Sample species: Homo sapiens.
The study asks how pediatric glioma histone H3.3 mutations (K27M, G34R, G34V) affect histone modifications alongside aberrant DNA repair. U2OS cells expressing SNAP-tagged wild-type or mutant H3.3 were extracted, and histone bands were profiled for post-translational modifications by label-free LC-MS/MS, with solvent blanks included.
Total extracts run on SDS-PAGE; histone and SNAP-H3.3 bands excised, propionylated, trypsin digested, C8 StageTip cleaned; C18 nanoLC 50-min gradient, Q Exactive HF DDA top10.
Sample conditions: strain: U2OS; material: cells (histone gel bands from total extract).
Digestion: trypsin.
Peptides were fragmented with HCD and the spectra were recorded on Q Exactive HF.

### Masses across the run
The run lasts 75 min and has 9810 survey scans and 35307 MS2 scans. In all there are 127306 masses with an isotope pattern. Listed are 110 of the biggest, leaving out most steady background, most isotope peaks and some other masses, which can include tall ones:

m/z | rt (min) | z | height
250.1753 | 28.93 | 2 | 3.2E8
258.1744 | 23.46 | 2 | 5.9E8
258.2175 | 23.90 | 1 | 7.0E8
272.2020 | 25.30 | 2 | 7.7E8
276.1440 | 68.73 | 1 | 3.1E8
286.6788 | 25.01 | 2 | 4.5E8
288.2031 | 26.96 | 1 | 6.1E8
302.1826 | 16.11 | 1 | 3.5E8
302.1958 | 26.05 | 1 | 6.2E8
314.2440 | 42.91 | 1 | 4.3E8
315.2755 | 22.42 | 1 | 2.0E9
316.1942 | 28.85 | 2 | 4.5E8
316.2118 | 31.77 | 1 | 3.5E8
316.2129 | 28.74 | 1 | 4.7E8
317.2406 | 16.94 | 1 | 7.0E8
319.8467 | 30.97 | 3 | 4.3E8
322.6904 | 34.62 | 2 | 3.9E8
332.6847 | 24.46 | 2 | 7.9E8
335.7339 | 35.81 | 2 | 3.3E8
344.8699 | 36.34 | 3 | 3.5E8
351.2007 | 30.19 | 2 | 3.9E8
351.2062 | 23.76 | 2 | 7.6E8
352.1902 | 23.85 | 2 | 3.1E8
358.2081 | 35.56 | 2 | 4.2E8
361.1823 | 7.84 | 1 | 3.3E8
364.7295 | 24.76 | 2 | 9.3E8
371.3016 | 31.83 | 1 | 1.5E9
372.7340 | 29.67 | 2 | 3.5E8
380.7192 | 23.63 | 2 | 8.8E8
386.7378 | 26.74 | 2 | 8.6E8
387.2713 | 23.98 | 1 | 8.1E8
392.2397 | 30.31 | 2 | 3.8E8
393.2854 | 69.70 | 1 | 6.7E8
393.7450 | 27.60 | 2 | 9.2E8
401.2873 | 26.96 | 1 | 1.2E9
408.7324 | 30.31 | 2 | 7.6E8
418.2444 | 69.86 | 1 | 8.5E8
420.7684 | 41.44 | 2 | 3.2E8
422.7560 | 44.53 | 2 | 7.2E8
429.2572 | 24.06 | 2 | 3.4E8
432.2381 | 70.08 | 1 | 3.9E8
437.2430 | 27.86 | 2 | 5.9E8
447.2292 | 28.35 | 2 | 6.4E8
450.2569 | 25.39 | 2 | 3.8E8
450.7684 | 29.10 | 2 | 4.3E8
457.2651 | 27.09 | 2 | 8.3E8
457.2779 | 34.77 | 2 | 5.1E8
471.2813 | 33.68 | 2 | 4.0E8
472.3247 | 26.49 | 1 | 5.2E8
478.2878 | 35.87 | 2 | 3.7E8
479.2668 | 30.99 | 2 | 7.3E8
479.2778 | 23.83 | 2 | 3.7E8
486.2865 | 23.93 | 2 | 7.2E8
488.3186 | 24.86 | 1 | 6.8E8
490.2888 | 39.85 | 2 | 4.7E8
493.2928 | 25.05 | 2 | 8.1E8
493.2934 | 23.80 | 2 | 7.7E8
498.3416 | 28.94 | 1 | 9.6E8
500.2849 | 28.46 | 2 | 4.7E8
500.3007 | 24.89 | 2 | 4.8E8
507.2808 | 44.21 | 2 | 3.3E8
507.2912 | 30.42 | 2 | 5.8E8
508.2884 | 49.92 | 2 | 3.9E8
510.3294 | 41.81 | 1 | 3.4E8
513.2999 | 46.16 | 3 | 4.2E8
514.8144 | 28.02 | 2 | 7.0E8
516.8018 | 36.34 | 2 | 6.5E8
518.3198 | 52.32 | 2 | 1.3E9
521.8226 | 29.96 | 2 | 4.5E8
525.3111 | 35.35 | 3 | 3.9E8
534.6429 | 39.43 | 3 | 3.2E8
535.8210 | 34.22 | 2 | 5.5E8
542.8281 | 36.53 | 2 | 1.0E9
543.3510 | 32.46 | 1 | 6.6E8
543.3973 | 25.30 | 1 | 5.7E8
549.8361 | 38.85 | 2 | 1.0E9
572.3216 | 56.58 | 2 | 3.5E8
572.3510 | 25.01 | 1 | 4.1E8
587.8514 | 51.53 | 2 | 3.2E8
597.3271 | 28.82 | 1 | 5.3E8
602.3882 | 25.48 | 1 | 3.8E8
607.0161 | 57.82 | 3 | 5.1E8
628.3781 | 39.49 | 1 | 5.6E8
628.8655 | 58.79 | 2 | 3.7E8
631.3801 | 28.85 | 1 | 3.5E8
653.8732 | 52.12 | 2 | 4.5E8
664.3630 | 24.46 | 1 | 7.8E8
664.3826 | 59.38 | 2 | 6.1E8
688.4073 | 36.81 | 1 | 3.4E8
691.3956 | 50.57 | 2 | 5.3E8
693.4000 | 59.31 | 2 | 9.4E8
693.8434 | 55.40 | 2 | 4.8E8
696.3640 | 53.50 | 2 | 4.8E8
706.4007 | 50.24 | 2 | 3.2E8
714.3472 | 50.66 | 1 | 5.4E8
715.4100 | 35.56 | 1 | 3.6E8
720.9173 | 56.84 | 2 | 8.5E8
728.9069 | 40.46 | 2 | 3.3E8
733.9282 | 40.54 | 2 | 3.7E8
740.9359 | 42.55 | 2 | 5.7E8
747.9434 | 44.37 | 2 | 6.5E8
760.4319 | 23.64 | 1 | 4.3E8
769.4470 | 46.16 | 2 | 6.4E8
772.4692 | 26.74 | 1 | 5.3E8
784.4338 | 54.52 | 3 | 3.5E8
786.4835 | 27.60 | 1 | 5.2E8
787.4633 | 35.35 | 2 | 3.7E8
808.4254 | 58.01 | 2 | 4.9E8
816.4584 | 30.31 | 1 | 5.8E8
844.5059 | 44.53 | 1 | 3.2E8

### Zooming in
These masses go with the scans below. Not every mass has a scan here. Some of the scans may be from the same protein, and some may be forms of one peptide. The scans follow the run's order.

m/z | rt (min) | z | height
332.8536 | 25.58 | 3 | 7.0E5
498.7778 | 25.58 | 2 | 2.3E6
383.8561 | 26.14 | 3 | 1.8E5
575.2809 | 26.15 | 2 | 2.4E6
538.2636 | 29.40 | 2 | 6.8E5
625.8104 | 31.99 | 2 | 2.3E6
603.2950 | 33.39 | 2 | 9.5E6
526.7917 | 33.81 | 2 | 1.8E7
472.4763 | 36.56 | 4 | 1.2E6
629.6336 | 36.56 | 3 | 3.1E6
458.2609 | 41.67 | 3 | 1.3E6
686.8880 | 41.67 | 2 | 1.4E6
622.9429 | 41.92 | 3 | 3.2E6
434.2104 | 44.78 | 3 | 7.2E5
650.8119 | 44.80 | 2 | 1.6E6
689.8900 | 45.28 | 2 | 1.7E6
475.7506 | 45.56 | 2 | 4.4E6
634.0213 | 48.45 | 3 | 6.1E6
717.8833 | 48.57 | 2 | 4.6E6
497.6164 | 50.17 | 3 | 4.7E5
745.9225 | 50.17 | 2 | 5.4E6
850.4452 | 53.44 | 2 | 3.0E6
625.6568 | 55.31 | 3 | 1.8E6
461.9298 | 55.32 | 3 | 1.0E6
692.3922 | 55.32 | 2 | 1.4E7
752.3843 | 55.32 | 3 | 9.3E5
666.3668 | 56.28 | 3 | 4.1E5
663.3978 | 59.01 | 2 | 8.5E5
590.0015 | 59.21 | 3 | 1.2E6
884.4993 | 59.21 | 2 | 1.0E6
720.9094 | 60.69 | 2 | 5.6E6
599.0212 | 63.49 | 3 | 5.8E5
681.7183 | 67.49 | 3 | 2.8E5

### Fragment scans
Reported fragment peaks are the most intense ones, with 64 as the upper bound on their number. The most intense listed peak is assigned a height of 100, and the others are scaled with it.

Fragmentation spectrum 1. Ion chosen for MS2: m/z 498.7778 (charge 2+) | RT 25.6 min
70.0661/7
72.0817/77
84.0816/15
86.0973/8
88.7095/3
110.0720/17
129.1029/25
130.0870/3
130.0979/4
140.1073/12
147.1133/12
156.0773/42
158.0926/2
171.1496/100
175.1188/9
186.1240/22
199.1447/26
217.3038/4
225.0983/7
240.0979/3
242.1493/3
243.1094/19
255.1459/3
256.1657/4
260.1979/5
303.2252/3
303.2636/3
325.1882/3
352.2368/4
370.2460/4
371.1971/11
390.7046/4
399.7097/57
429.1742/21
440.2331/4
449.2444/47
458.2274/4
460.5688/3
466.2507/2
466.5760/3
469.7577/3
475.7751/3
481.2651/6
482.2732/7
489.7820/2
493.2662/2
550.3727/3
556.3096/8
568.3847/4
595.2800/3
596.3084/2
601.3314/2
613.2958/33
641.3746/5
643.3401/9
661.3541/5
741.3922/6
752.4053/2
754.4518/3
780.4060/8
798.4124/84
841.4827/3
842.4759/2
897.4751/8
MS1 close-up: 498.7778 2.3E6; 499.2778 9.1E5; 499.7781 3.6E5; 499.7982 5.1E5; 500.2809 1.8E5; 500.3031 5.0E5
Candidate: VVGKK(prop)GESH (high)
Source protein: Thioredoxin-like protein 1 (TXNL1, O43396)
Ions assigned:
- 156.08: y1
- 243.11: y2
- 429.17: y4
- 613.30: y5
- 741.39: y6
- 371.20: y6 2+
- 798.41: y7
- 399.71: y7 2+
- 897.48: y8
- 449.24: y8 2+
- 199.14: b2
- 256.17: b3
- 568.38: b5
- 754.45: b7
- 841.48: b8
- 225.10: y2-H2O
- 595.28: y5-H2O
- 780.41: y7-H2O
- 390.70: y7-H2O 2+
- 550.37: b5-H2O
- 171.15: a2
- 186.12: int(GK)
- 242.15: int(K(prop)G)
- 370.25: int(GKK(prop))
- 458.23: int(K(prop)GES)
- 72.08: imm. V
- 84.08: imm. K-NH3
- 110.07: imm. H

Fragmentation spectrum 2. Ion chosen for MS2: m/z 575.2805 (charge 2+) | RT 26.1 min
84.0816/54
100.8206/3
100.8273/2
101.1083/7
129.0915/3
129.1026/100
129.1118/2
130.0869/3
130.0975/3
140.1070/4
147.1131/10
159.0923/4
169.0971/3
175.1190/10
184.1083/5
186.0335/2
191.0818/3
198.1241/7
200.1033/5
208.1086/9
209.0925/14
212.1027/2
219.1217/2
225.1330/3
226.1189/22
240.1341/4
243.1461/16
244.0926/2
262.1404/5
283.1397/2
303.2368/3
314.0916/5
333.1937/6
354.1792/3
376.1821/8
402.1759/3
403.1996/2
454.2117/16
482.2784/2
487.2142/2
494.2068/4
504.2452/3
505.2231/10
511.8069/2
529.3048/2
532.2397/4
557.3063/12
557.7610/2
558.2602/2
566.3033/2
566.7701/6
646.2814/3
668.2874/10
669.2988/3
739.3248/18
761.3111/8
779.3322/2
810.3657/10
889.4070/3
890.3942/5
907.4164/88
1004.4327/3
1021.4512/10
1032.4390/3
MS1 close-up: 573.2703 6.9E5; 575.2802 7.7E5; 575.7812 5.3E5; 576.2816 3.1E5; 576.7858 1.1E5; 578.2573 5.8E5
Candidate: KNPAAYENDK (very high)
Source protein: Cytochrome b-c1 complex subunit 8 (UQCRQ, O14949)
Ions assigned:
- 147.11: y1
- 262.14: y2
- 376.18: y3
- 505.22: y4
- 668.29: y5
- 739.32: y6
- 810.37: y7
- 907.42: y8
- 454.21: y8 2+
- 1021.45: y9
- 243.15: b2
- 482.28: b5
- 129.10: y1-H2O
- 130.09: y1-NH3
- 487.21: y4-H2O
- 889.41: y8-H2O
- 890.39: y8-NH3
- 1004.43: y9-NH3
- 225.13: b2-H2O
- 226.12: b2-NH3
- 101.11: a1
- 566.77: prec-NH3 2+
- 169.10: int(PA)
- 184.11: int(NP-CO)
- 212.10: int(NP)
- 240.13: int(PAA)
- 244.09: int(EN)
- 283.14: int(NPA)
- 354.18: int(NPAA)
- 403.20: int(PAAY)
- 532.24: int(PAAYE)
- 646.28: int(PAAYEN)
- 84.08: imm. K-NH3

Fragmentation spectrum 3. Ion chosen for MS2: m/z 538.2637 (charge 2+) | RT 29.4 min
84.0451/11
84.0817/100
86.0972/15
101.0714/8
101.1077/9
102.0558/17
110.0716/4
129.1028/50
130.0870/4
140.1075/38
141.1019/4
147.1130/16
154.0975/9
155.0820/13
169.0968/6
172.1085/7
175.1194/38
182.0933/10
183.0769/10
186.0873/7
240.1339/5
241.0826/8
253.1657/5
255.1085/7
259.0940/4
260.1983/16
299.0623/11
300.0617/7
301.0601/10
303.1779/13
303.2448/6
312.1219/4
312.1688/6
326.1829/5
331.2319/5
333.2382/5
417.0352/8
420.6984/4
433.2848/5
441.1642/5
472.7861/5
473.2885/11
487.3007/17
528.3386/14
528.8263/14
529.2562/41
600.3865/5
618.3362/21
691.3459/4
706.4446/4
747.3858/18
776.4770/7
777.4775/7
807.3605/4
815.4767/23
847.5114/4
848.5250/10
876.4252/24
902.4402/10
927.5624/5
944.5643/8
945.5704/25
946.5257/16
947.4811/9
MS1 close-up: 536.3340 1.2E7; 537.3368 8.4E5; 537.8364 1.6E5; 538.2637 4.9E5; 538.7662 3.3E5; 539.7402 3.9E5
Candidate: QAEEMK(prop)QR (high)
Source protein: EF-hand domain-containing protein D2 (EFHD2, Q96C19)
Ions assigned:
- 175.12: y1
- 303.18: y2
- 487.30: y3
- 618.34: y4
- 747.39: y5
- 876.43: y6
- 182.09: b2-H2O
- 183.08: b2-NH3
- 312.12: b3-NH3
- 441.16: b4-NH3
- 101.07: a1
- 172.11: a2
- 529.26: prec-H2O 2+
- 84.05: imm. E-H2O
- 102.06: imm. E

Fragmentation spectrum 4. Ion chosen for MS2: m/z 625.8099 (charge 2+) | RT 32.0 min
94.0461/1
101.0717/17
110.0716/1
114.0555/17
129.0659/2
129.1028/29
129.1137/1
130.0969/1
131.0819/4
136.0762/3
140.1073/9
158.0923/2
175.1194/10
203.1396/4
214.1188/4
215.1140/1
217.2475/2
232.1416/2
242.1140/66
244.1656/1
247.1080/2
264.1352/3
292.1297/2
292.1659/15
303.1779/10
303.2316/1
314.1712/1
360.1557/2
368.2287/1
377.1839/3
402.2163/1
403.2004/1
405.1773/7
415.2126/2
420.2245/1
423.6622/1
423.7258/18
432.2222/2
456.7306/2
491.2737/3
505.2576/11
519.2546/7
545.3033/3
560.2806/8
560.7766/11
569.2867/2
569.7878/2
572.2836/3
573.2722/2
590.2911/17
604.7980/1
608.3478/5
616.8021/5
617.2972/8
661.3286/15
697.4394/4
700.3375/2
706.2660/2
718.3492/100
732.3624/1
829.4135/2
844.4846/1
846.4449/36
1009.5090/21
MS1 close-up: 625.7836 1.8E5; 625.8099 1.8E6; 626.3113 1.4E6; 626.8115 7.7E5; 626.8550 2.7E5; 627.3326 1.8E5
Candidate: (ac)-AQYKGAASEAGR (very high)
Source protein: Protein FAM50A (FAM50A, Q14320)
Ions assigned:
- 175.12: y1
- 232.14: y2
- 303.18: y3
- 432.22: y4
- 519.25: y5
- 718.35: y8
- 846.44: y9
- 423.73: y9 2+
- 1009.51: y10
- 505.26: y10 2+
- 569.29: y11 2+
- 114.06: b1
- 242.11: b2
- 405.18: b3
- 590.29: b5
- 661.33: b6
- 732.36: b7
- 158.09: y1-NH3
- 215.11: y2-NH3
- 700.34: y8-H2O
- 829.41: y9-NH3
- 415.21: y9-NH3 2+
- 560.28: y11-H2O 2+
- 560.78: y11-NH3 2+
- 572.28: b5-H2O
- 573.27: b5-NH3
- 214.12: a2
- 377.18: a3
- 616.80: prec-H2O 2+
- 617.30: prec-NH3 2+
- 129.07: int(GA)
- 264.14: int(QY-CO)
- 292.13: int(QY)
- 292.17: int(YK)
- 420.22: int(QYK)
- 101.07: imm. Q
- 129.11: imm. R
- 136.08: imm. Y
- 569.79: y11 2+ isotope

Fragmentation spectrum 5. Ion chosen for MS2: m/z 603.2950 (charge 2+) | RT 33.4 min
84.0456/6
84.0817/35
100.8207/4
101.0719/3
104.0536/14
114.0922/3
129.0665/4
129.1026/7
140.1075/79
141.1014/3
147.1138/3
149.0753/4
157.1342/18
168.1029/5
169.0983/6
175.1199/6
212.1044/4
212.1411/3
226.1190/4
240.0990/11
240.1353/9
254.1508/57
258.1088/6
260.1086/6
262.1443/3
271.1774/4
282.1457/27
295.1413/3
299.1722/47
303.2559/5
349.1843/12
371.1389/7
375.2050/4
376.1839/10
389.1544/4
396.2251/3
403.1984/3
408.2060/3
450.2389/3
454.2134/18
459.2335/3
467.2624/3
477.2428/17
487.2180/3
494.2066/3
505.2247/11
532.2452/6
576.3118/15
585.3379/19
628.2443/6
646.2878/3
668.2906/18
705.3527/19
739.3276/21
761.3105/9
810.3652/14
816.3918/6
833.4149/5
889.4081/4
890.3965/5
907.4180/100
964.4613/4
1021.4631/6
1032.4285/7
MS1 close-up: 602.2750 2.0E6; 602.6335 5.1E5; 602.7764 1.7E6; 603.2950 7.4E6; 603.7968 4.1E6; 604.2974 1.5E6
Relative to scan 2, the neutral mass is about 56.03 Da heavier. Recurring here: scan 2's y3, y4, y5, y6, y7, y8, y8 2+ and y9. Shifted by that mass: that scan's b2 to 299.17.
Candidate: K(prop)NPAAYENDK (high)
Source protein: Cytochrome b-c1 complex subunit 8 (UQCRQ, O14949)
Ions assigned:
- 147.11: y1
- 376.18: y3
- 505.22: y4
- 668.29: y5
- 739.33: y6
- 810.37: y7
- 907.42: y8
- 454.21: y8 2+
- 1021.46: y9
- 299.17: b2
- 396.23: b3
- 467.26: b4
- 129.10: y1-H2O
- 487.22: y4-H2O
- 889.41: y8-H2O
- 890.40: y8-NH3
- 282.15: b2-NH3
- 450.24: b4-NH3
- 157.13: a1
- 271.18: a2
- 141.10: int(PA-CO)
- 169.10: int(PA)
- 212.10: int(NP)
- 240.14: int(PAA)
- 403.20: int(PAAY)
- 532.25: int(PAAYE)
- 646.29: int(PAAYEN)
- 84.05: imm. E-H2O
- 84.08: imm. K-NH3

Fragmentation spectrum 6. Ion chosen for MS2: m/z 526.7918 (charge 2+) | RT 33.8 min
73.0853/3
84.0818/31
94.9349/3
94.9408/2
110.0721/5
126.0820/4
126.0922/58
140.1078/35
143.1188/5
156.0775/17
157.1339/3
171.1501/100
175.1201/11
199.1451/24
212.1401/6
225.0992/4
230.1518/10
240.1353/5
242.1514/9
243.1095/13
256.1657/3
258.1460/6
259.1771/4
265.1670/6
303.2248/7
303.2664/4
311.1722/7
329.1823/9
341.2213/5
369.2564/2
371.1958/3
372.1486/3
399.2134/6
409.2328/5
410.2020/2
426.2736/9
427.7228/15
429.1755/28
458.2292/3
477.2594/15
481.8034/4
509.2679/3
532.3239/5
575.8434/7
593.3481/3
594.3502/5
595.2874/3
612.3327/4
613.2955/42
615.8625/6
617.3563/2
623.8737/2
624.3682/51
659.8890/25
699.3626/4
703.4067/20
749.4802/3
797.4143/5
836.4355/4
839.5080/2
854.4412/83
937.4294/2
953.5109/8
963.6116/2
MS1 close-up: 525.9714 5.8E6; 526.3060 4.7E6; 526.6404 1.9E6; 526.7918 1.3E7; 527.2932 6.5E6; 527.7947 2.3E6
Compared with scan 1, the neutral mass is about 56.03 Da heavier. The peaks in common include scan 1's b2, b3, y1, y2, y4 and y5. Shifted by that mass, divided by the ion's charge: scan 1's y6 to 797.41, y6 2+ to 399.21, y7 to 854.44, y7 2+ to 427.72, y8 to 953.51.
Candidate: VVGK(prop)K(prop)GESH (high)
Source protein: Thioredoxin-like protein 1 (TXNL1, O43396)
Ions assigned:
- 156.08: y1
- 243.11: y2
- 372.15: y3
- 429.18: y4
- 613.30: y5
- 797.41: y6
- 399.21: y6 2+
- 854.44: y7
- 427.72: y7 2+
- 953.51: y8
- 477.26: y8 2+
- 199.15: b2
- 256.17: b3
- 341.22: b6 2+
- 225.10: y2-H2O
- 595.29: y5-H2O
- 836.44: y7-H2O
- 171.15: a2
- 242.15: int(GK(prop))
- 371.20: int(K(prop)GE)
- 426.27: int(GK(prop)K(prop))
- 458.23: int(K(prop)GES)
- 110.07: imm. H

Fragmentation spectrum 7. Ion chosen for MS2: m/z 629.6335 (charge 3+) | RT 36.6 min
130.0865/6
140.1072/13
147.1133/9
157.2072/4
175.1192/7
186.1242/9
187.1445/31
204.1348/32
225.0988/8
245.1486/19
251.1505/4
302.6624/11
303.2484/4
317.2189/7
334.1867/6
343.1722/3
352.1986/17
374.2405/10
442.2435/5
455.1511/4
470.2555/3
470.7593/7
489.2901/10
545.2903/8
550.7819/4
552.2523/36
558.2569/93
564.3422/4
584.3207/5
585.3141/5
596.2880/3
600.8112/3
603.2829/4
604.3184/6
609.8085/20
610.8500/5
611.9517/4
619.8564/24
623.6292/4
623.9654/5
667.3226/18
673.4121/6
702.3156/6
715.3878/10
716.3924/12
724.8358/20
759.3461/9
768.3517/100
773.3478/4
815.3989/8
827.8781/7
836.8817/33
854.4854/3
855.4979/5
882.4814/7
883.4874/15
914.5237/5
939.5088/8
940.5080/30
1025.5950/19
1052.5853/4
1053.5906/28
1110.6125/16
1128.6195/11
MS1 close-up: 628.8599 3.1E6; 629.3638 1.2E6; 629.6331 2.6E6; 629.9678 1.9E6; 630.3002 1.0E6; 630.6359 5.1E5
Candidate: TLHSDDEGTVLDDSRAR (very high)
Source protein: AH receptor-interacting protein (AIP, O00170)
Ions assigned:
- 175.12: y1
- 489.29: y4
- 245.15: y4 2+
- 604.32: y5
- 302.66: y5 2+
- 545.29: y10 2+
- 609.81: y11 2+
- 667.32: y12 2+
- 724.84: y13 2+
- 768.35: y14 2+
- 836.88: y15 2+
- 558.26: y15 3+
- 352.20: b3
- 702.32: y6-NH3
- 815.40: y7-NH3
- 759.35: y14-H2O 2+
- 827.88: y15-H2O 2+
- 334.19: b3-H2O
- 187.14: a2
- 623.63: prec-H2O 3+
- 225.10: int(HS)
- 251.15: int(LH)
- 455.15: int(HSDD)
- 623.97: prec-H2O 3+ isotope

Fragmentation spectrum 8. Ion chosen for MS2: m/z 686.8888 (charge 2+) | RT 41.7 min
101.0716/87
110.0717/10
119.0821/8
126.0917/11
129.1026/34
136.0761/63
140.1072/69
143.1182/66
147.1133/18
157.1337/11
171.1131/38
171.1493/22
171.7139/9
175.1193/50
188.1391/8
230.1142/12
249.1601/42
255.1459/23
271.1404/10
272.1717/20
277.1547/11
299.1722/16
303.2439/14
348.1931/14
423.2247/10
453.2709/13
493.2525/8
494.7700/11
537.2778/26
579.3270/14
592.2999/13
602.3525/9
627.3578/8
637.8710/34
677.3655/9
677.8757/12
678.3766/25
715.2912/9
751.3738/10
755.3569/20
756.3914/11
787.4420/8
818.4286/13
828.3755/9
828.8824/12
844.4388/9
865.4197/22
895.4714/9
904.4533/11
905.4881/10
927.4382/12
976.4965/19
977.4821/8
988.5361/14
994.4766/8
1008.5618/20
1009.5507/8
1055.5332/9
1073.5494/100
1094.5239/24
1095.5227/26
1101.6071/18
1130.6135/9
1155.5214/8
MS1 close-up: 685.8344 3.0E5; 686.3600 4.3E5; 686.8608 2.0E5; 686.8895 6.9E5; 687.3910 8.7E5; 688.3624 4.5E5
Candidate: YK(prop)LRENQLPR (high)
Source protein: DNA-directed RNA polymerases I, II, and III subunit RPABC1 (POLR2E, P19388)
Ions assigned:
- 175.12: y1
- 272.17: y2
- 627.36: y5
- 756.39: y6
- 348.19: b2
- 494.77: b7 2+
- 1101.61: b8
- 255.15: y2-NH3
- 895.47: y7-NH3
- 1008.56: y8-NH3
- 677.88: prec-H2O 2+
- 678.38: prec-NH3 2+
- 101.07: imm. Q
- 136.08: imm. Y

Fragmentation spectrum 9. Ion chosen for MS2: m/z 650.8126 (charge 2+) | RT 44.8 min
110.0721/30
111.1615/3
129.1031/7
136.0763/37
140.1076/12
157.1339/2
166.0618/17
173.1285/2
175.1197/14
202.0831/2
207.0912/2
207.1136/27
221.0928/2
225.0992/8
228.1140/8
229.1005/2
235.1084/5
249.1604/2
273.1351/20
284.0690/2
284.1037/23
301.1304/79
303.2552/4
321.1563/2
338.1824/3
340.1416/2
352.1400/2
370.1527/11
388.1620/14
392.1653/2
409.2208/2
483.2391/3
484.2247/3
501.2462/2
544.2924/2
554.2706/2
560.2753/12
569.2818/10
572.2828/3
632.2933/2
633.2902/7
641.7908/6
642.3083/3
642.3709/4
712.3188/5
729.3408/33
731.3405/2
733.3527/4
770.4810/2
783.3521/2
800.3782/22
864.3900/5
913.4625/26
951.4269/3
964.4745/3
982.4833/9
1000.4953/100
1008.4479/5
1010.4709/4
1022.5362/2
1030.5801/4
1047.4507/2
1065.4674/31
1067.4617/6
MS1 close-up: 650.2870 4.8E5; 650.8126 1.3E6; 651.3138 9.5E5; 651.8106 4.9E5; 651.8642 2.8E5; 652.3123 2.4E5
Candidate: YHSLAPMYYR (very high)
Source protein: Ras-related protein Rab-5C (RAB5C, P51148) (or a close relative)
Ions assigned:
- 175.12: y1
- 338.18: y2
- 632.29: y4
- 729.34: y5
- 913.46: y7
- 1000.50: y8
- 569.28: y9 2+
- 301.13: b2
- 388.16: b3
- 501.25: b4
- 572.28: b5
- 800.38: b7
- 321.16: y2-NH3
- 484.22: y3-NH3
- 712.32: y5-NH3
- 783.35: y6-NH3
- 982.48: y8-H2O
- 560.28: y9-H2O 2+
- 370.15: b3-H2O
- 483.24: b4-H2O
- 554.27: b5-H2O
- 273.14: a2
- 544.29: a5
- 225.10: int(HS)
- 229.10: int(PM)
- 392.17: int(PMY)
- 409.22: int(HSLA)
- 110.07: imm. H
- 136.08: imm. Y

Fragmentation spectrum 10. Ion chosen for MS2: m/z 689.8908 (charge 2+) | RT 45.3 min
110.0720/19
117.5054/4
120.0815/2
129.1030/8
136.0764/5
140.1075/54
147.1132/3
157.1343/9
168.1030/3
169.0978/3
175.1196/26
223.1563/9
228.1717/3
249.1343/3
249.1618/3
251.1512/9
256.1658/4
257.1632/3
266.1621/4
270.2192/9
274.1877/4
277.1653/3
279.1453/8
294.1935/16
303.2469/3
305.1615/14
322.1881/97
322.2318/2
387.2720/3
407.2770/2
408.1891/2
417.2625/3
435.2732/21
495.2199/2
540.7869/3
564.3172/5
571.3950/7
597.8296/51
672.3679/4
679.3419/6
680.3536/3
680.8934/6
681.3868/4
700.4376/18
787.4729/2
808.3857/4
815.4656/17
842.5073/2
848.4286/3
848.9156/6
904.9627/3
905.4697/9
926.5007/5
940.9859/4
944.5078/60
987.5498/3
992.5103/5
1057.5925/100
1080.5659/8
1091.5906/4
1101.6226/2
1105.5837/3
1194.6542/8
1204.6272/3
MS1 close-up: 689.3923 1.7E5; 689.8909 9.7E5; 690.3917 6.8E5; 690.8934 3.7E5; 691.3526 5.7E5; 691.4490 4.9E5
Candidate: K(prop)HIEDEK(prop)LVR (high)
Source protein: Branched-chain alpha-ketoacid dehydrogenase kinase (BCKDK, O14874)
Ions assigned:
- 175.12: y1
- 274.19: y2
- 387.27: y3
- 571.40: y4
- 700.44: y5
- 815.47: y6
- 944.51: y7
- 1057.59: y8
- 1194.65: y9
- 597.83: y9 2+
- 322.19: b2
- 435.27: b3
- 564.32: b4
- 679.34: b5
- 808.39: b6
- 992.51: b7
- 1105.58: b8
- 257.16: y2-NH3
- 926.50: y7-H2O
- 305.16: b2-NH3
- 417.26: b3-H2O
- 157.13: a1
- 294.19: a2
- 407.28: a3
- 223.16: int(HI-CO)
- 251.15: int(HI)
- 495.22: int(HIED)
- 110.07: imm. H

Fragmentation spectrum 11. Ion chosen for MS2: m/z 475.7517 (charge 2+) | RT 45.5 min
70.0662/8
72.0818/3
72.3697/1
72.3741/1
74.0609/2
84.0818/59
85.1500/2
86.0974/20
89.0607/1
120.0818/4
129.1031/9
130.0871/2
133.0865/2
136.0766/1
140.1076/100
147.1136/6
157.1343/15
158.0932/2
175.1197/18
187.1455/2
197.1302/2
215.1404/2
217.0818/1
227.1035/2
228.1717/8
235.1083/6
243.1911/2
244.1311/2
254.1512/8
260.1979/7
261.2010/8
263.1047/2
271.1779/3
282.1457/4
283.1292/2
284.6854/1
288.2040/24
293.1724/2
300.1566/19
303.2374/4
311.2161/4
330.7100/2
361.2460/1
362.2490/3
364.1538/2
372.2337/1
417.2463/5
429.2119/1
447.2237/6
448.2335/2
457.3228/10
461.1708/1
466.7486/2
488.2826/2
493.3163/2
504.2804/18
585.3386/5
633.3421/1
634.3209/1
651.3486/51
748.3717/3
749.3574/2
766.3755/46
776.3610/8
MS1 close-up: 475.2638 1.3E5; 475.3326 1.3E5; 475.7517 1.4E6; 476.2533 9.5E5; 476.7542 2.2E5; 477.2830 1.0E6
Candidate: K(prop)DFSELR (low) / (prop)-KDFSELR (very low)
Source protein: Protein FAM50A (FAM50A, Q14320)
Ions assigned (first sequence):
- 175.12: y1
- 288.20: y2
- 417.25: y3
- 504.28: y4
- 651.35: y5
- 766.38: y6
- 300.16: b2
- 447.22: b3
- 158.09: y1-NH3
- 271.18: y2-NH3
- 244.13: y4-NH3 2+
- 633.34: y5-H2O
- 634.32: y5-NH3
- 748.37: y6-H2O
- 282.15: b2-H2O
- 283.13: b2-NH3
- 429.21: b3-H2O
- 157.13: a1
- 466.75: prec-H2O 2+
- 217.08: int(SE)
- 235.11: int(FS)
- 263.10: int(DF)
- 364.15: int(FSE)
- 86.10: imm. L/I
- 120.08: imm. F

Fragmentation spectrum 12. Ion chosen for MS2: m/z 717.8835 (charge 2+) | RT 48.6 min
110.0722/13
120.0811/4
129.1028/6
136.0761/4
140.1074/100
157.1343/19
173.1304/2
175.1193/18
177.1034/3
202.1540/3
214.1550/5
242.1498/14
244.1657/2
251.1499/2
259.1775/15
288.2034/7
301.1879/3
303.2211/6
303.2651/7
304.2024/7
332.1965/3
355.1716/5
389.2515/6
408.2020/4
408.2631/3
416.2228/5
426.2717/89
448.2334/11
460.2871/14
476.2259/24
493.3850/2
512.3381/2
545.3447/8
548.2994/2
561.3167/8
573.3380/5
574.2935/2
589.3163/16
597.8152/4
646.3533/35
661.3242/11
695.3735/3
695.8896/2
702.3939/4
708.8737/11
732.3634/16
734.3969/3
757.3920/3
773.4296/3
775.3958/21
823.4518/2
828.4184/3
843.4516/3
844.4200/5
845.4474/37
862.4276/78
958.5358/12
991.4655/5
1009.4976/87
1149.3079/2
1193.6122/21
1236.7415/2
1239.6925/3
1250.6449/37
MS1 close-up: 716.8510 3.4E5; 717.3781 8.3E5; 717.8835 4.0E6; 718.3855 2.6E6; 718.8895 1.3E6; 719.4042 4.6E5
Candidate: K(prop)GK(prop)FSEGEATLR (high)
Source protein: Glutamine--tRNA ligase (QARS1, P47897)
Ions assigned:
- 175.12: y1
- 288.20: y2
- 389.25: y3
- 460.29: y4
- 646.35: y6
- 775.40: y7
- 862.43: y8
- 1009.50: y9
- 1193.61: y10
- 1250.64: y11
- 242.15: b2
- 426.27: b3
- 573.34: b4
- 757.39: y7-H2O
- 844.42: y8-H2O
- 408.26: b3-H2O
- 828.42: b7-H2O
- 157.13: a1
- 214.16: a2
- 545.34: a4
- 708.87: prec-H2O 2+
- 304.20: int(K(prop)F-CO)
- 332.20: int(K(prop)F)
- 120.08: imm. F

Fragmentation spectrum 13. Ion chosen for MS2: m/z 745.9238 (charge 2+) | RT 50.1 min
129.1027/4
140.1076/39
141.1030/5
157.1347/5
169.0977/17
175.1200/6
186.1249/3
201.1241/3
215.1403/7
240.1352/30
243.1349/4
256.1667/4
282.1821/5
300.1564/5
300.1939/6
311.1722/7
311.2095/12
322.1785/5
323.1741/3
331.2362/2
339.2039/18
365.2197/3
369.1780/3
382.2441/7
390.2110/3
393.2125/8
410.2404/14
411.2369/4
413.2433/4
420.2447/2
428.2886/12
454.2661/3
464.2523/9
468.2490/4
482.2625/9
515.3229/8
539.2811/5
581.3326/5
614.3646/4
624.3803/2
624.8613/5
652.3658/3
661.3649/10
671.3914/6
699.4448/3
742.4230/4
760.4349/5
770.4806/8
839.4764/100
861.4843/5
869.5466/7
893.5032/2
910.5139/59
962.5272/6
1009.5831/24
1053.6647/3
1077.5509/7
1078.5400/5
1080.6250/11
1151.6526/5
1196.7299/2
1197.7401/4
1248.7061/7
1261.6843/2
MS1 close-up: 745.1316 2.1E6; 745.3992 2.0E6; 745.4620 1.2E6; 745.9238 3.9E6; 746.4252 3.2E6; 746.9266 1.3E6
Candidate: ELPAAVAPAGPASLAR (very high)
Source protein: 6-phosphogluconolactonase (PGLS, O95336)
Ions assigned:
- 175.12: y1
- 614.36: y6
- 671.39: y7
- 742.42: y8
- 839.48: y9
- 420.24: y9 2+
- 910.51: y10
- 1009.58: y11
- 1080.63: y12
- 1151.65: y13
- 1248.71: y14
- 624.86: y14 2+
- 243.13: b2
- 482.26: b5
- 581.33: b6
- 652.37: b7
- 411.24: y9-H2O 2+
- 322.18: b3-H2O
- 393.21: b4-H2O
- 464.25: b5-H2O
- 215.14: a2
- 454.27: a5
- 141.10: int(PA-CO)
- 169.10: int(PA)
- 201.12: int(SL)
- 240.14: int(PAA)
- 282.18: int(LPA)
- 323.17: int(PAGP)
- 339.20: int(PAAV)
- 410.24: int(PAAVA)

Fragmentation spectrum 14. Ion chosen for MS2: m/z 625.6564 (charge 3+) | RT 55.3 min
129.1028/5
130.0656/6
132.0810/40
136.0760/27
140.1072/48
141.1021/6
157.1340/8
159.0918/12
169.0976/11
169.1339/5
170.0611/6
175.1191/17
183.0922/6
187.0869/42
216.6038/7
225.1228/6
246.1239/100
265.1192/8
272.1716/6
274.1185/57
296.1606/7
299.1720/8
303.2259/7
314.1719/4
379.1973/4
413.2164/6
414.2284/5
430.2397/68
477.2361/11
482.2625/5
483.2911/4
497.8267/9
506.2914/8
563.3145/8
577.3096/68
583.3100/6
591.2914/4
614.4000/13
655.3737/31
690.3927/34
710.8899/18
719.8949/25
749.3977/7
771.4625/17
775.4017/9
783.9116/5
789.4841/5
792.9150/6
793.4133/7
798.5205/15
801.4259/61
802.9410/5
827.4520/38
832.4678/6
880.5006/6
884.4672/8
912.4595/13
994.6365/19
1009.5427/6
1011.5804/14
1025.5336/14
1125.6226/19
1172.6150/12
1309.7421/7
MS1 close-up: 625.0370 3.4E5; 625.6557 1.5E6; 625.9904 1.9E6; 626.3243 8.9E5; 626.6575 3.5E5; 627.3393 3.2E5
Candidate: SWYEK(prop)NK(prop)HIFPASR (high)
Source protein: Protein FAM50A (FAM50A, Q14320) (or a close relative)
Ions assigned:
- 175.12: y1
- 430.24: y4
- 577.31: y5
- 690.39: y6
- 827.45: y7
- 414.23: y7 2+
- 1011.58: y8
- 506.29: y8 2+
- 1125.62: y9
- 563.31: y9 2+
- 1309.74: y10
- 655.37: y10 2+
- 719.89: y11 2+
- 801.43: y12 2+
- 274.12: b2
- 413.22: y4-NH3
- 710.89: y11-H2O 2+
- 792.92: y12-NH3 2+
- 246.12: a2
- 141.10: int(PA-CO)
- 169.10: int(PA)
- 296.16: int(EK(prop)-H2O)
- 299.17: int(K(prop)N)
- 314.17: int(EK(prop))
- 477.24: int(YEK(prop))
- 483.29: int(K(prop)NK(prop))
- 136.08: imm. Y
- 159.09: imm. W
- 793.41: y12-NH3 2+ isotope

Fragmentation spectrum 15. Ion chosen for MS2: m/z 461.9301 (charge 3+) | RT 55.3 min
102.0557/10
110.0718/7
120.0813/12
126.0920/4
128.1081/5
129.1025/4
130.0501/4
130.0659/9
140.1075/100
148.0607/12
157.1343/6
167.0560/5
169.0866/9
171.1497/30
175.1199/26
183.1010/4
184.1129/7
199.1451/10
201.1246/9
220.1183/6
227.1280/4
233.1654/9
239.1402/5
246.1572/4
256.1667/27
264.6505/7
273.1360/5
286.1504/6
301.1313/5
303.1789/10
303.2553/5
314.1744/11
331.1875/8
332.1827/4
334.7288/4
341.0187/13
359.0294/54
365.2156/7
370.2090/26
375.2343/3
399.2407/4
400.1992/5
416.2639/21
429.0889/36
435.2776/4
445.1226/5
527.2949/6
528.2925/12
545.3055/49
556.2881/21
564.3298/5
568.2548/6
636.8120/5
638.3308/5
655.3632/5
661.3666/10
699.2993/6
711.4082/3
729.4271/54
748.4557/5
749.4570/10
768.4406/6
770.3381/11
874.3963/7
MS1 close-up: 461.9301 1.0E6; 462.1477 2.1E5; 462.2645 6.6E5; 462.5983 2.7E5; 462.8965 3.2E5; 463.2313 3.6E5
Candidate: AK(prop)NWVK(prop)ELQR (high)
Source protein: Ras-related protein Rab-5C (RAB5C, P51148) (or a close relative)
Ions assigned:
- 175.12: y1
- 303.18: y2
- 416.26: y3
- 545.31: y4
- 729.43: y5
- 365.22: y5 2+
- 256.17: b2
- 370.21: b3
- 556.29: b4
- 655.36: b5
- 286.15: y2-NH3
- 399.24: y3-NH3
- 527.29: y4-H2O
- 711.41: y5-H2O
- 239.14: b2-NH3
- 638.33: b5-NH3
- 528.29: a4
- 400.20: int(NWV)
- 102.06: imm. E

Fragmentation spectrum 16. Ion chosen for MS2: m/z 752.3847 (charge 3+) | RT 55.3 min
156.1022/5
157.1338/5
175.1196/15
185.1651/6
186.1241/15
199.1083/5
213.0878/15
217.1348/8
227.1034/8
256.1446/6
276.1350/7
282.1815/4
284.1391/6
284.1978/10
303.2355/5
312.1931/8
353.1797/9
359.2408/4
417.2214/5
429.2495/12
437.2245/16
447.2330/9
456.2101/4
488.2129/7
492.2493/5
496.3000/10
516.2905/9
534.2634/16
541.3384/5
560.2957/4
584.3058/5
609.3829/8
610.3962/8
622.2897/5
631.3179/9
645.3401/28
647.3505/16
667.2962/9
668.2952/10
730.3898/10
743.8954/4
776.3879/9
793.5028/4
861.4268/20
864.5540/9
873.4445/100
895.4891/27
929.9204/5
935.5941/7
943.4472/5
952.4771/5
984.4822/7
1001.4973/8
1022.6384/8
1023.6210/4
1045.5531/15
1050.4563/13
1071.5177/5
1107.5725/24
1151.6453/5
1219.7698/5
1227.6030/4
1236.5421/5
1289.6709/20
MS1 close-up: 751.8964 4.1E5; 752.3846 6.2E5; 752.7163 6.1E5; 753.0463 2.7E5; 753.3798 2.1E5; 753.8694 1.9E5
Candidate: not identified

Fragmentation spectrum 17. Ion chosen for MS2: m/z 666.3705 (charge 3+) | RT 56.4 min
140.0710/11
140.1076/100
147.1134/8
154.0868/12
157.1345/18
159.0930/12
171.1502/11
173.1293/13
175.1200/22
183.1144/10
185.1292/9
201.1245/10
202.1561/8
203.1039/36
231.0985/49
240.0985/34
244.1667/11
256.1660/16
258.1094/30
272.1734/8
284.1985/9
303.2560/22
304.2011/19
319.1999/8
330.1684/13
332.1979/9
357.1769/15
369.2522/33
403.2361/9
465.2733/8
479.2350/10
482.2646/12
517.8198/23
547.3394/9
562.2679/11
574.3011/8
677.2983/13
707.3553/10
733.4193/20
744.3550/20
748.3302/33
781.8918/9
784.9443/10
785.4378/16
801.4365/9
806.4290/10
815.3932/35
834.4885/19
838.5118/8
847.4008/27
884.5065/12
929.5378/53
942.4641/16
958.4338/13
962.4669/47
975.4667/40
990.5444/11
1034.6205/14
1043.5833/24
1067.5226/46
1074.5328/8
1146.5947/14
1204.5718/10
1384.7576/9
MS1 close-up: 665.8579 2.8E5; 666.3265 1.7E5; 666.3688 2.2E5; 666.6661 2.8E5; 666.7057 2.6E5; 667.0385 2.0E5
Candidate: TEVVK(prop)NNLNPVWRPFK (high)
Source protein: Copine-3 (CPNE3, O75131)
Ions assigned:
- 147.11: y1
- 547.34: y4
- 733.42: y5
- 929.54: y7
- 465.27: y7 2+
- 1043.58: y8
- 1384.76: y11
- 784.94: y12 2+
- 834.49: y13 2+
- 231.10: b2
- 330.17: b3
- 203.10: a2
- 159.09: imm. W

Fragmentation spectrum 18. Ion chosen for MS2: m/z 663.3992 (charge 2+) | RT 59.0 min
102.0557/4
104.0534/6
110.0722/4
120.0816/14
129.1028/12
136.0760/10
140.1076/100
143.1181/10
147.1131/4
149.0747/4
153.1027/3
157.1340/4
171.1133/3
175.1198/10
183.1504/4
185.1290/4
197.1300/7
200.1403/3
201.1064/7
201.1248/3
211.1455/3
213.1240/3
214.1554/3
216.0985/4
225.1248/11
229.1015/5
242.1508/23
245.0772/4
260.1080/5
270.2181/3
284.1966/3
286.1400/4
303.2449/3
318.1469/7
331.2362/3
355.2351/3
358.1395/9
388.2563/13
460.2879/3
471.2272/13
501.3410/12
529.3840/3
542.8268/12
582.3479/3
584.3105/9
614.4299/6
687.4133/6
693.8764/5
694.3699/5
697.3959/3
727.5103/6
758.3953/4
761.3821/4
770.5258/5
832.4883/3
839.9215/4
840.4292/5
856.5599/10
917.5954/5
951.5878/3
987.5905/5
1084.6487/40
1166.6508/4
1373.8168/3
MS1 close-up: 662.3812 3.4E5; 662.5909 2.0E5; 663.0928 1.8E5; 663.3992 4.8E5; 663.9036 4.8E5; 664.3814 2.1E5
Candidate: GK(prop)PMELIIGK(prop)K (high)
Source protein: AH receptor-interacting protein (AIP, O00170)
Ions assigned:
- 147.11: y1
- 331.24: y2
- 388.26: y3
- 501.34: y4
- 614.43: y5
- 727.51: y6
- 856.56: y7
- 987.59: y8
- 1084.65: y9
- 542.83: y9 2+
- 242.15: b2
- 129.10: y1-H2O
- 225.12: b2-NH3
- 214.16: a2
- 284.20: int(IIG)
- 355.24: int(IGK(prop))
- 471.23: int(PMEL)
- 584.31: int(PMELI)
- 697.40: int(PMELII)
- 102.06: imm. E
- 104.05: imm. M

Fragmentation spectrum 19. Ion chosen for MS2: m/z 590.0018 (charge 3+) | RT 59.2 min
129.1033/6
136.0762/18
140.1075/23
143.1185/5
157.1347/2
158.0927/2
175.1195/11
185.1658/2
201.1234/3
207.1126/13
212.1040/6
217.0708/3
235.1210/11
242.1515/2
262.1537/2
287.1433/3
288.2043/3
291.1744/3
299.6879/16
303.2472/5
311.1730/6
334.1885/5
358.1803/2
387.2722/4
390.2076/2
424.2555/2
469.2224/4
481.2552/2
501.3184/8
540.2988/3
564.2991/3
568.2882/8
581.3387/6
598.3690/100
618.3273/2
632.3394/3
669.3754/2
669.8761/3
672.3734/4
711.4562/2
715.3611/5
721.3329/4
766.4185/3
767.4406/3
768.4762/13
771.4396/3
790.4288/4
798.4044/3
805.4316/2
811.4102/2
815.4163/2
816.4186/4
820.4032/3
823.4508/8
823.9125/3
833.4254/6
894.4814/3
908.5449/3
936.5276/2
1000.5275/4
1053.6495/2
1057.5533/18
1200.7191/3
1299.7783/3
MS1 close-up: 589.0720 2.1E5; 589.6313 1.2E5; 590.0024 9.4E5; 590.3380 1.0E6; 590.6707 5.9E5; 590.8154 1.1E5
Candidate: AYPHVFTK(prop)GIPNVLR (high)
Source protein: Cytochrome b-c1 complex subunit 8 (UQCRQ, O14949)
Ions assigned:
- 175.12: y1
- 288.20: y2
- 387.27: y3
- 501.32: y4
- 598.37: y5
- 299.69: y5 2+
- 711.46: y6
- 768.48: y7
- 1053.65: y9
- 1200.72: y10
- 1299.78: y11
- 767.44: y13 2+
- 469.22: b4
- 568.29: b5
- 715.36: b6
- 358.18: b6 2+
- 816.42: b7
- 1000.53: b8
- 1057.55: b9
- 158.09: y1-NH3
- 581.34: y5-NH3
- 291.17: y5-NH3 2+
- 798.40: b7-H2O
- 207.11: a2
- 540.30: a5
- 212.10: int(PN)
- 235.12: int(PH)
- 242.15: int(K(prop)G)
- 311.17: int(PNV)
- 334.19: int(PHV)
- 424.26: int(IPNV)
- 481.26: int(PHVF)
- 136.08: imm. Y

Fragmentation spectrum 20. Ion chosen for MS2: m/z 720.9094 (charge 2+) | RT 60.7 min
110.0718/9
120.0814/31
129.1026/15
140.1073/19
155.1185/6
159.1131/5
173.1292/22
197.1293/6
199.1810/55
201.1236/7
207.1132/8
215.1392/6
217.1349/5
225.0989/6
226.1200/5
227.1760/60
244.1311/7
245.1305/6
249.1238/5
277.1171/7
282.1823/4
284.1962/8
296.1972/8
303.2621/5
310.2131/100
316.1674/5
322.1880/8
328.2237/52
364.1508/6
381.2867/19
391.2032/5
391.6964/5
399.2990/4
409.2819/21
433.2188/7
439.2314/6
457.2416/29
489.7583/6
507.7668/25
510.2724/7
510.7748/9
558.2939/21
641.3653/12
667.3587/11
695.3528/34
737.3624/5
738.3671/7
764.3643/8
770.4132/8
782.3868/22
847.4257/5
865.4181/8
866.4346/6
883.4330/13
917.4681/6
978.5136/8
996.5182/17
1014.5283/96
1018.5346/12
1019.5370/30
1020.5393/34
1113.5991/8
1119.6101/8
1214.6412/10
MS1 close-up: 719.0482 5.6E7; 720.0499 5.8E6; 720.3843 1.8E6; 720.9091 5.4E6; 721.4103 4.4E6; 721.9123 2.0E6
Candidate: LLTVPFEK(prop)HSTL (high)
Source protein: 6-phosphogluconolactonase (PGLS, O95336)
Ions assigned:
- 457.24: y4
- 641.37: y5
- 770.41: y6
- 917.47: y7
- 1014.53: y8
- 507.77: y8 2+
- 1113.60: y9
- 1214.64: y10
- 227.18: b2
- 328.22: b3
- 215.14: y2-H2O
- 439.23: y4-H2O
- 996.52: y8-H2O
- 310.21: b3-H2O
- 409.28: b4-H2O
- 199.18: a2
- 173.13: int(TV-CO)
- 197.13: int(VP)
- 201.12: int(TV)
- 217.13: int(PF-CO)
- 225.10: int(HS)
- 245.13: int(PF)
- 249.12: int(FE-CO)
- 277.12: int(FE)
- 322.19: int(K(prop)H)
- 558.29: int(PFEK(prop))
- 695.35: int(PFEK(prop)H)
- 782.39: int(PFEK(prop)HS)
- 110.07: imm. H
- 120.08: imm. F

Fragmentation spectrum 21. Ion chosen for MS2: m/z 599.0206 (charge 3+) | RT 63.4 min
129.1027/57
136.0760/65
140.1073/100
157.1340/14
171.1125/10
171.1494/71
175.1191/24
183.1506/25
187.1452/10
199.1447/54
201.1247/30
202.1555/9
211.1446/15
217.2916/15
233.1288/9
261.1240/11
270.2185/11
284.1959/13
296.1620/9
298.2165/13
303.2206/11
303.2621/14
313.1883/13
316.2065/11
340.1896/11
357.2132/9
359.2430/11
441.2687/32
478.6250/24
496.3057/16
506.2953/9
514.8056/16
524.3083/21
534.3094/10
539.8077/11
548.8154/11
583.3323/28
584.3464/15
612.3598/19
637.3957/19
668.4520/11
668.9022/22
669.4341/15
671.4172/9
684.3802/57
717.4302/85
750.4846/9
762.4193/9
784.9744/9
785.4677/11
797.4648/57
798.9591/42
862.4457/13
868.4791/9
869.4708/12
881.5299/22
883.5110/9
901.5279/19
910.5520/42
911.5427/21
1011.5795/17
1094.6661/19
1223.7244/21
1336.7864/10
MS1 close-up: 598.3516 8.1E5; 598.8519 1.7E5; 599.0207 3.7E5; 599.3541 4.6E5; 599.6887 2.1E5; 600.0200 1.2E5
Candidate: VVYPLEK(prop)LLTSHK(prop)R (high)
Source protein: H/ACA ribonucleoprotein complex subunit DKC1 (DKC1, O60832)
Ions assigned:
- 175.12: y1
- 359.24: y2
- 496.31: y3
- 583.33: y4
- 684.38: y5
- 797.46: y6
- 910.55: y7
- 1094.67: y8
- 1223.72: y9
- 612.36: y9 2+
- 1336.79: y10
- 668.90: y10 2+
- 717.43: y11 2+
- 478.63: y11 3+
- 798.96: y12 2+
- 199.14: b2
- 868.48: b7-NH3
- 171.15: a2
- 183.15: int(PL-CO)
- 211.14: int(PL)
- 233.13: int(YP-CO)
- 261.12: int(YP)
- 340.19: int(PLE)
- 524.31: int(PLEK(prop))
- 637.40: int(PLEK(prop)L)
- 136.08: imm. Y

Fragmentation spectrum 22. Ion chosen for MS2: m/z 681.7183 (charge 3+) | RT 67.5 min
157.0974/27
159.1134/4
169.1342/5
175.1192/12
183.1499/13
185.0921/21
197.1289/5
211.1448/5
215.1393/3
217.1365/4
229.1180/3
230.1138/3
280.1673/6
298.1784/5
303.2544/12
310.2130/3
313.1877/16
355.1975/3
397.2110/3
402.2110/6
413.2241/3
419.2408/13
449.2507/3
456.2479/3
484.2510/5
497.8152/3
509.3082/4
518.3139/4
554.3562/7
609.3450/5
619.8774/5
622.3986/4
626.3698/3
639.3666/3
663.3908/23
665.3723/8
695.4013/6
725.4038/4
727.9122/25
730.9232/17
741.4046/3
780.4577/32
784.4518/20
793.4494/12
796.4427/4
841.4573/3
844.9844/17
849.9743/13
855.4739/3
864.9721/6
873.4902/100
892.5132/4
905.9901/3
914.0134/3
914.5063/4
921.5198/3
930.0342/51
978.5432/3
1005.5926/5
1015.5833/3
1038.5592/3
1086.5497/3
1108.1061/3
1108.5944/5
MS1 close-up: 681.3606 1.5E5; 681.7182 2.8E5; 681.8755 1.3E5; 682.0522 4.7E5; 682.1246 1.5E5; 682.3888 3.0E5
Candidate: SPLGEVAIRDIVQFVPFR (very high)
Source protein: Copine-3 (CPNE3, O75131)
Ions assigned:
- 175.12: y1
- 419.24: y3
- 518.31: y4
- 665.37: y5
- 793.45: y6
- 892.51: y7
- 1005.59: y8
- 695.40: y11 2+
- 730.92: y12 2+
- 780.46: y13 2+
- 844.98: y14 2+
- 873.49: y15 2+
- 930.03: y16 2+
- 978.54: y17 2+
- 185.09: b2
- 298.18: b3
- 355.20: b4
- 1038.56: b10
- 402.21: y3-NH3
- 864.97: y15-NH3 2+
- 921.52: y16-NH3 2+
- 280.17: b3-H2O
- 157.10: a2
- 169.13: int(VP-CO)
- 183.15: int(PL-CO)
- 197.13: int(VP)
- 211.14: int(PL)
- 229.12: int(EV)
- 397.21: int(PLGE)
- 456.25: int(DIVQ)

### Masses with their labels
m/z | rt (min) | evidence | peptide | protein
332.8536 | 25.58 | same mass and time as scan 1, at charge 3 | VVGKK(prop)GESH | TXNL1
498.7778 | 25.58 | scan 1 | VVGKK(prop)GESH | TXNL1
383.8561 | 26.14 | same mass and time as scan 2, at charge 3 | KNPAAYENDK | UQCRQ
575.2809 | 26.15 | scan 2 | KNPAAYENDK | UQCRQ
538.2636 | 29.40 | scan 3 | QAEEMK(prop)QR | EFHD2
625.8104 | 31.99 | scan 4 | (ac)-AQYKGAASEAGR | FAM50A
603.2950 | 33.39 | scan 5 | K(prop)NPAAYENDK | UQCRQ
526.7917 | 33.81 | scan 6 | VVGK(prop)K(prop)GESH | TXNL1
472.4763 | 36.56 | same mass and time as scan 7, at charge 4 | TLHSDDEGTVLDDSRAR | AIP
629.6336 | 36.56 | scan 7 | TLHSDDEGTVLDDSRAR | AIP
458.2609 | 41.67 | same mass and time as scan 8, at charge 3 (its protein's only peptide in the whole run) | YK(prop)LRENQLPR | POLR2E (rests on one peptide)
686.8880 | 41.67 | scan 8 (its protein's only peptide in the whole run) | YK(prop)LRENQLPR | POLR2E (rests on one peptide)
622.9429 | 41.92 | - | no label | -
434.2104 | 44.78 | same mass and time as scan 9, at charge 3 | YHSLAPMYYR | RAB5C (or a close relative)
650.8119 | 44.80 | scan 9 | YHSLAPMYYR | RAB5C (or a close relative)
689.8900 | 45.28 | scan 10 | K(prop)HIEDEK(prop)LVR | BCKDK
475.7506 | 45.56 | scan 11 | K(prop)DFSELR (site uncertain) | FAM50A
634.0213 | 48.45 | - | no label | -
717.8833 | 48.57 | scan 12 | K(prop)GK(prop)FSEGEATLR | QARS1
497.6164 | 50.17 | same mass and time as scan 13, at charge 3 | ELPAAVAPAGPASLAR | PGLS
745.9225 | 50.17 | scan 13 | ELPAAVAPAGPASLAR | PGLS
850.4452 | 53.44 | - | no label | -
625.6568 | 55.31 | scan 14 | SWYEK(prop)NK(prop)HIFPASR | FAM50A (or a close relative)
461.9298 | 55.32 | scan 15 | AK(prop)NWVK(prop)ELQR | RAB5C (or a close relative)
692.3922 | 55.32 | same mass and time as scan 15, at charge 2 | AK(prop)NWVK(prop)ELQR | RAB5C (or a close relative)
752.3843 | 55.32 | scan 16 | no label | -
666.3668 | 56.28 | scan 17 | TEVVK(prop)NNLNPVWRPFK | CPNE3
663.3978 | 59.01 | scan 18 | GK(prop)PMELIIGK(prop)K | AIP
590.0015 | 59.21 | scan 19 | AYPHVFTK(prop)GIPNVLR | UQCRQ
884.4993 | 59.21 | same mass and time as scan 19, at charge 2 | AYPHVFTK(prop)GIPNVLR | UQCRQ
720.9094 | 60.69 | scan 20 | LLTVPFEK(prop)HSTL | PGLS
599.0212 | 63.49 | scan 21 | VVYPLEK(prop)LLTSHK(prop)R | DKC1
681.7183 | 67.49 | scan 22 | SPLGEVAIRDIVQFVPFR | CPNE3

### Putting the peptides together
- Scans 2, 5 and 19: 2 peptides of Cytochrome b-c1 complex subunit 8 (UQCRQ, O14949). These scans cover residues 26-40 and 73-82 of its 82 residues.
- Scans 4, 11 and 14: 3 peptides of Protein FAM50A (FAM50A, Q14320). These scans cover residues 2-13, 236-242 and 310-323 of its 339 residues. 1 of the peptides could also come from a close relative.
- Scans 7 and 18: 2 peptides of AH receptor-interacting protein (AIP, O00170). These scans cover residues 40-67 of its 330 residues.
- Scans 9 and 15: 2 peptides of Ras-related protein Rab-5C (RAB5C, P51148). These scans cover residues 83-92 and 112-121 of its 216 residues. Each could also come from a close relative.
- Scans 13 and 20: 2 peptides of 6-phosphogluconolactonase (PGLS, O95336). These scans cover residues 57-72 and 247-258 of its 258 residues.
- Scans 17 and 22: 2 peptides of Copine-3 (CPNE3, O75131). These scans cover residues 180-195 and 476-493 of its 537 residues.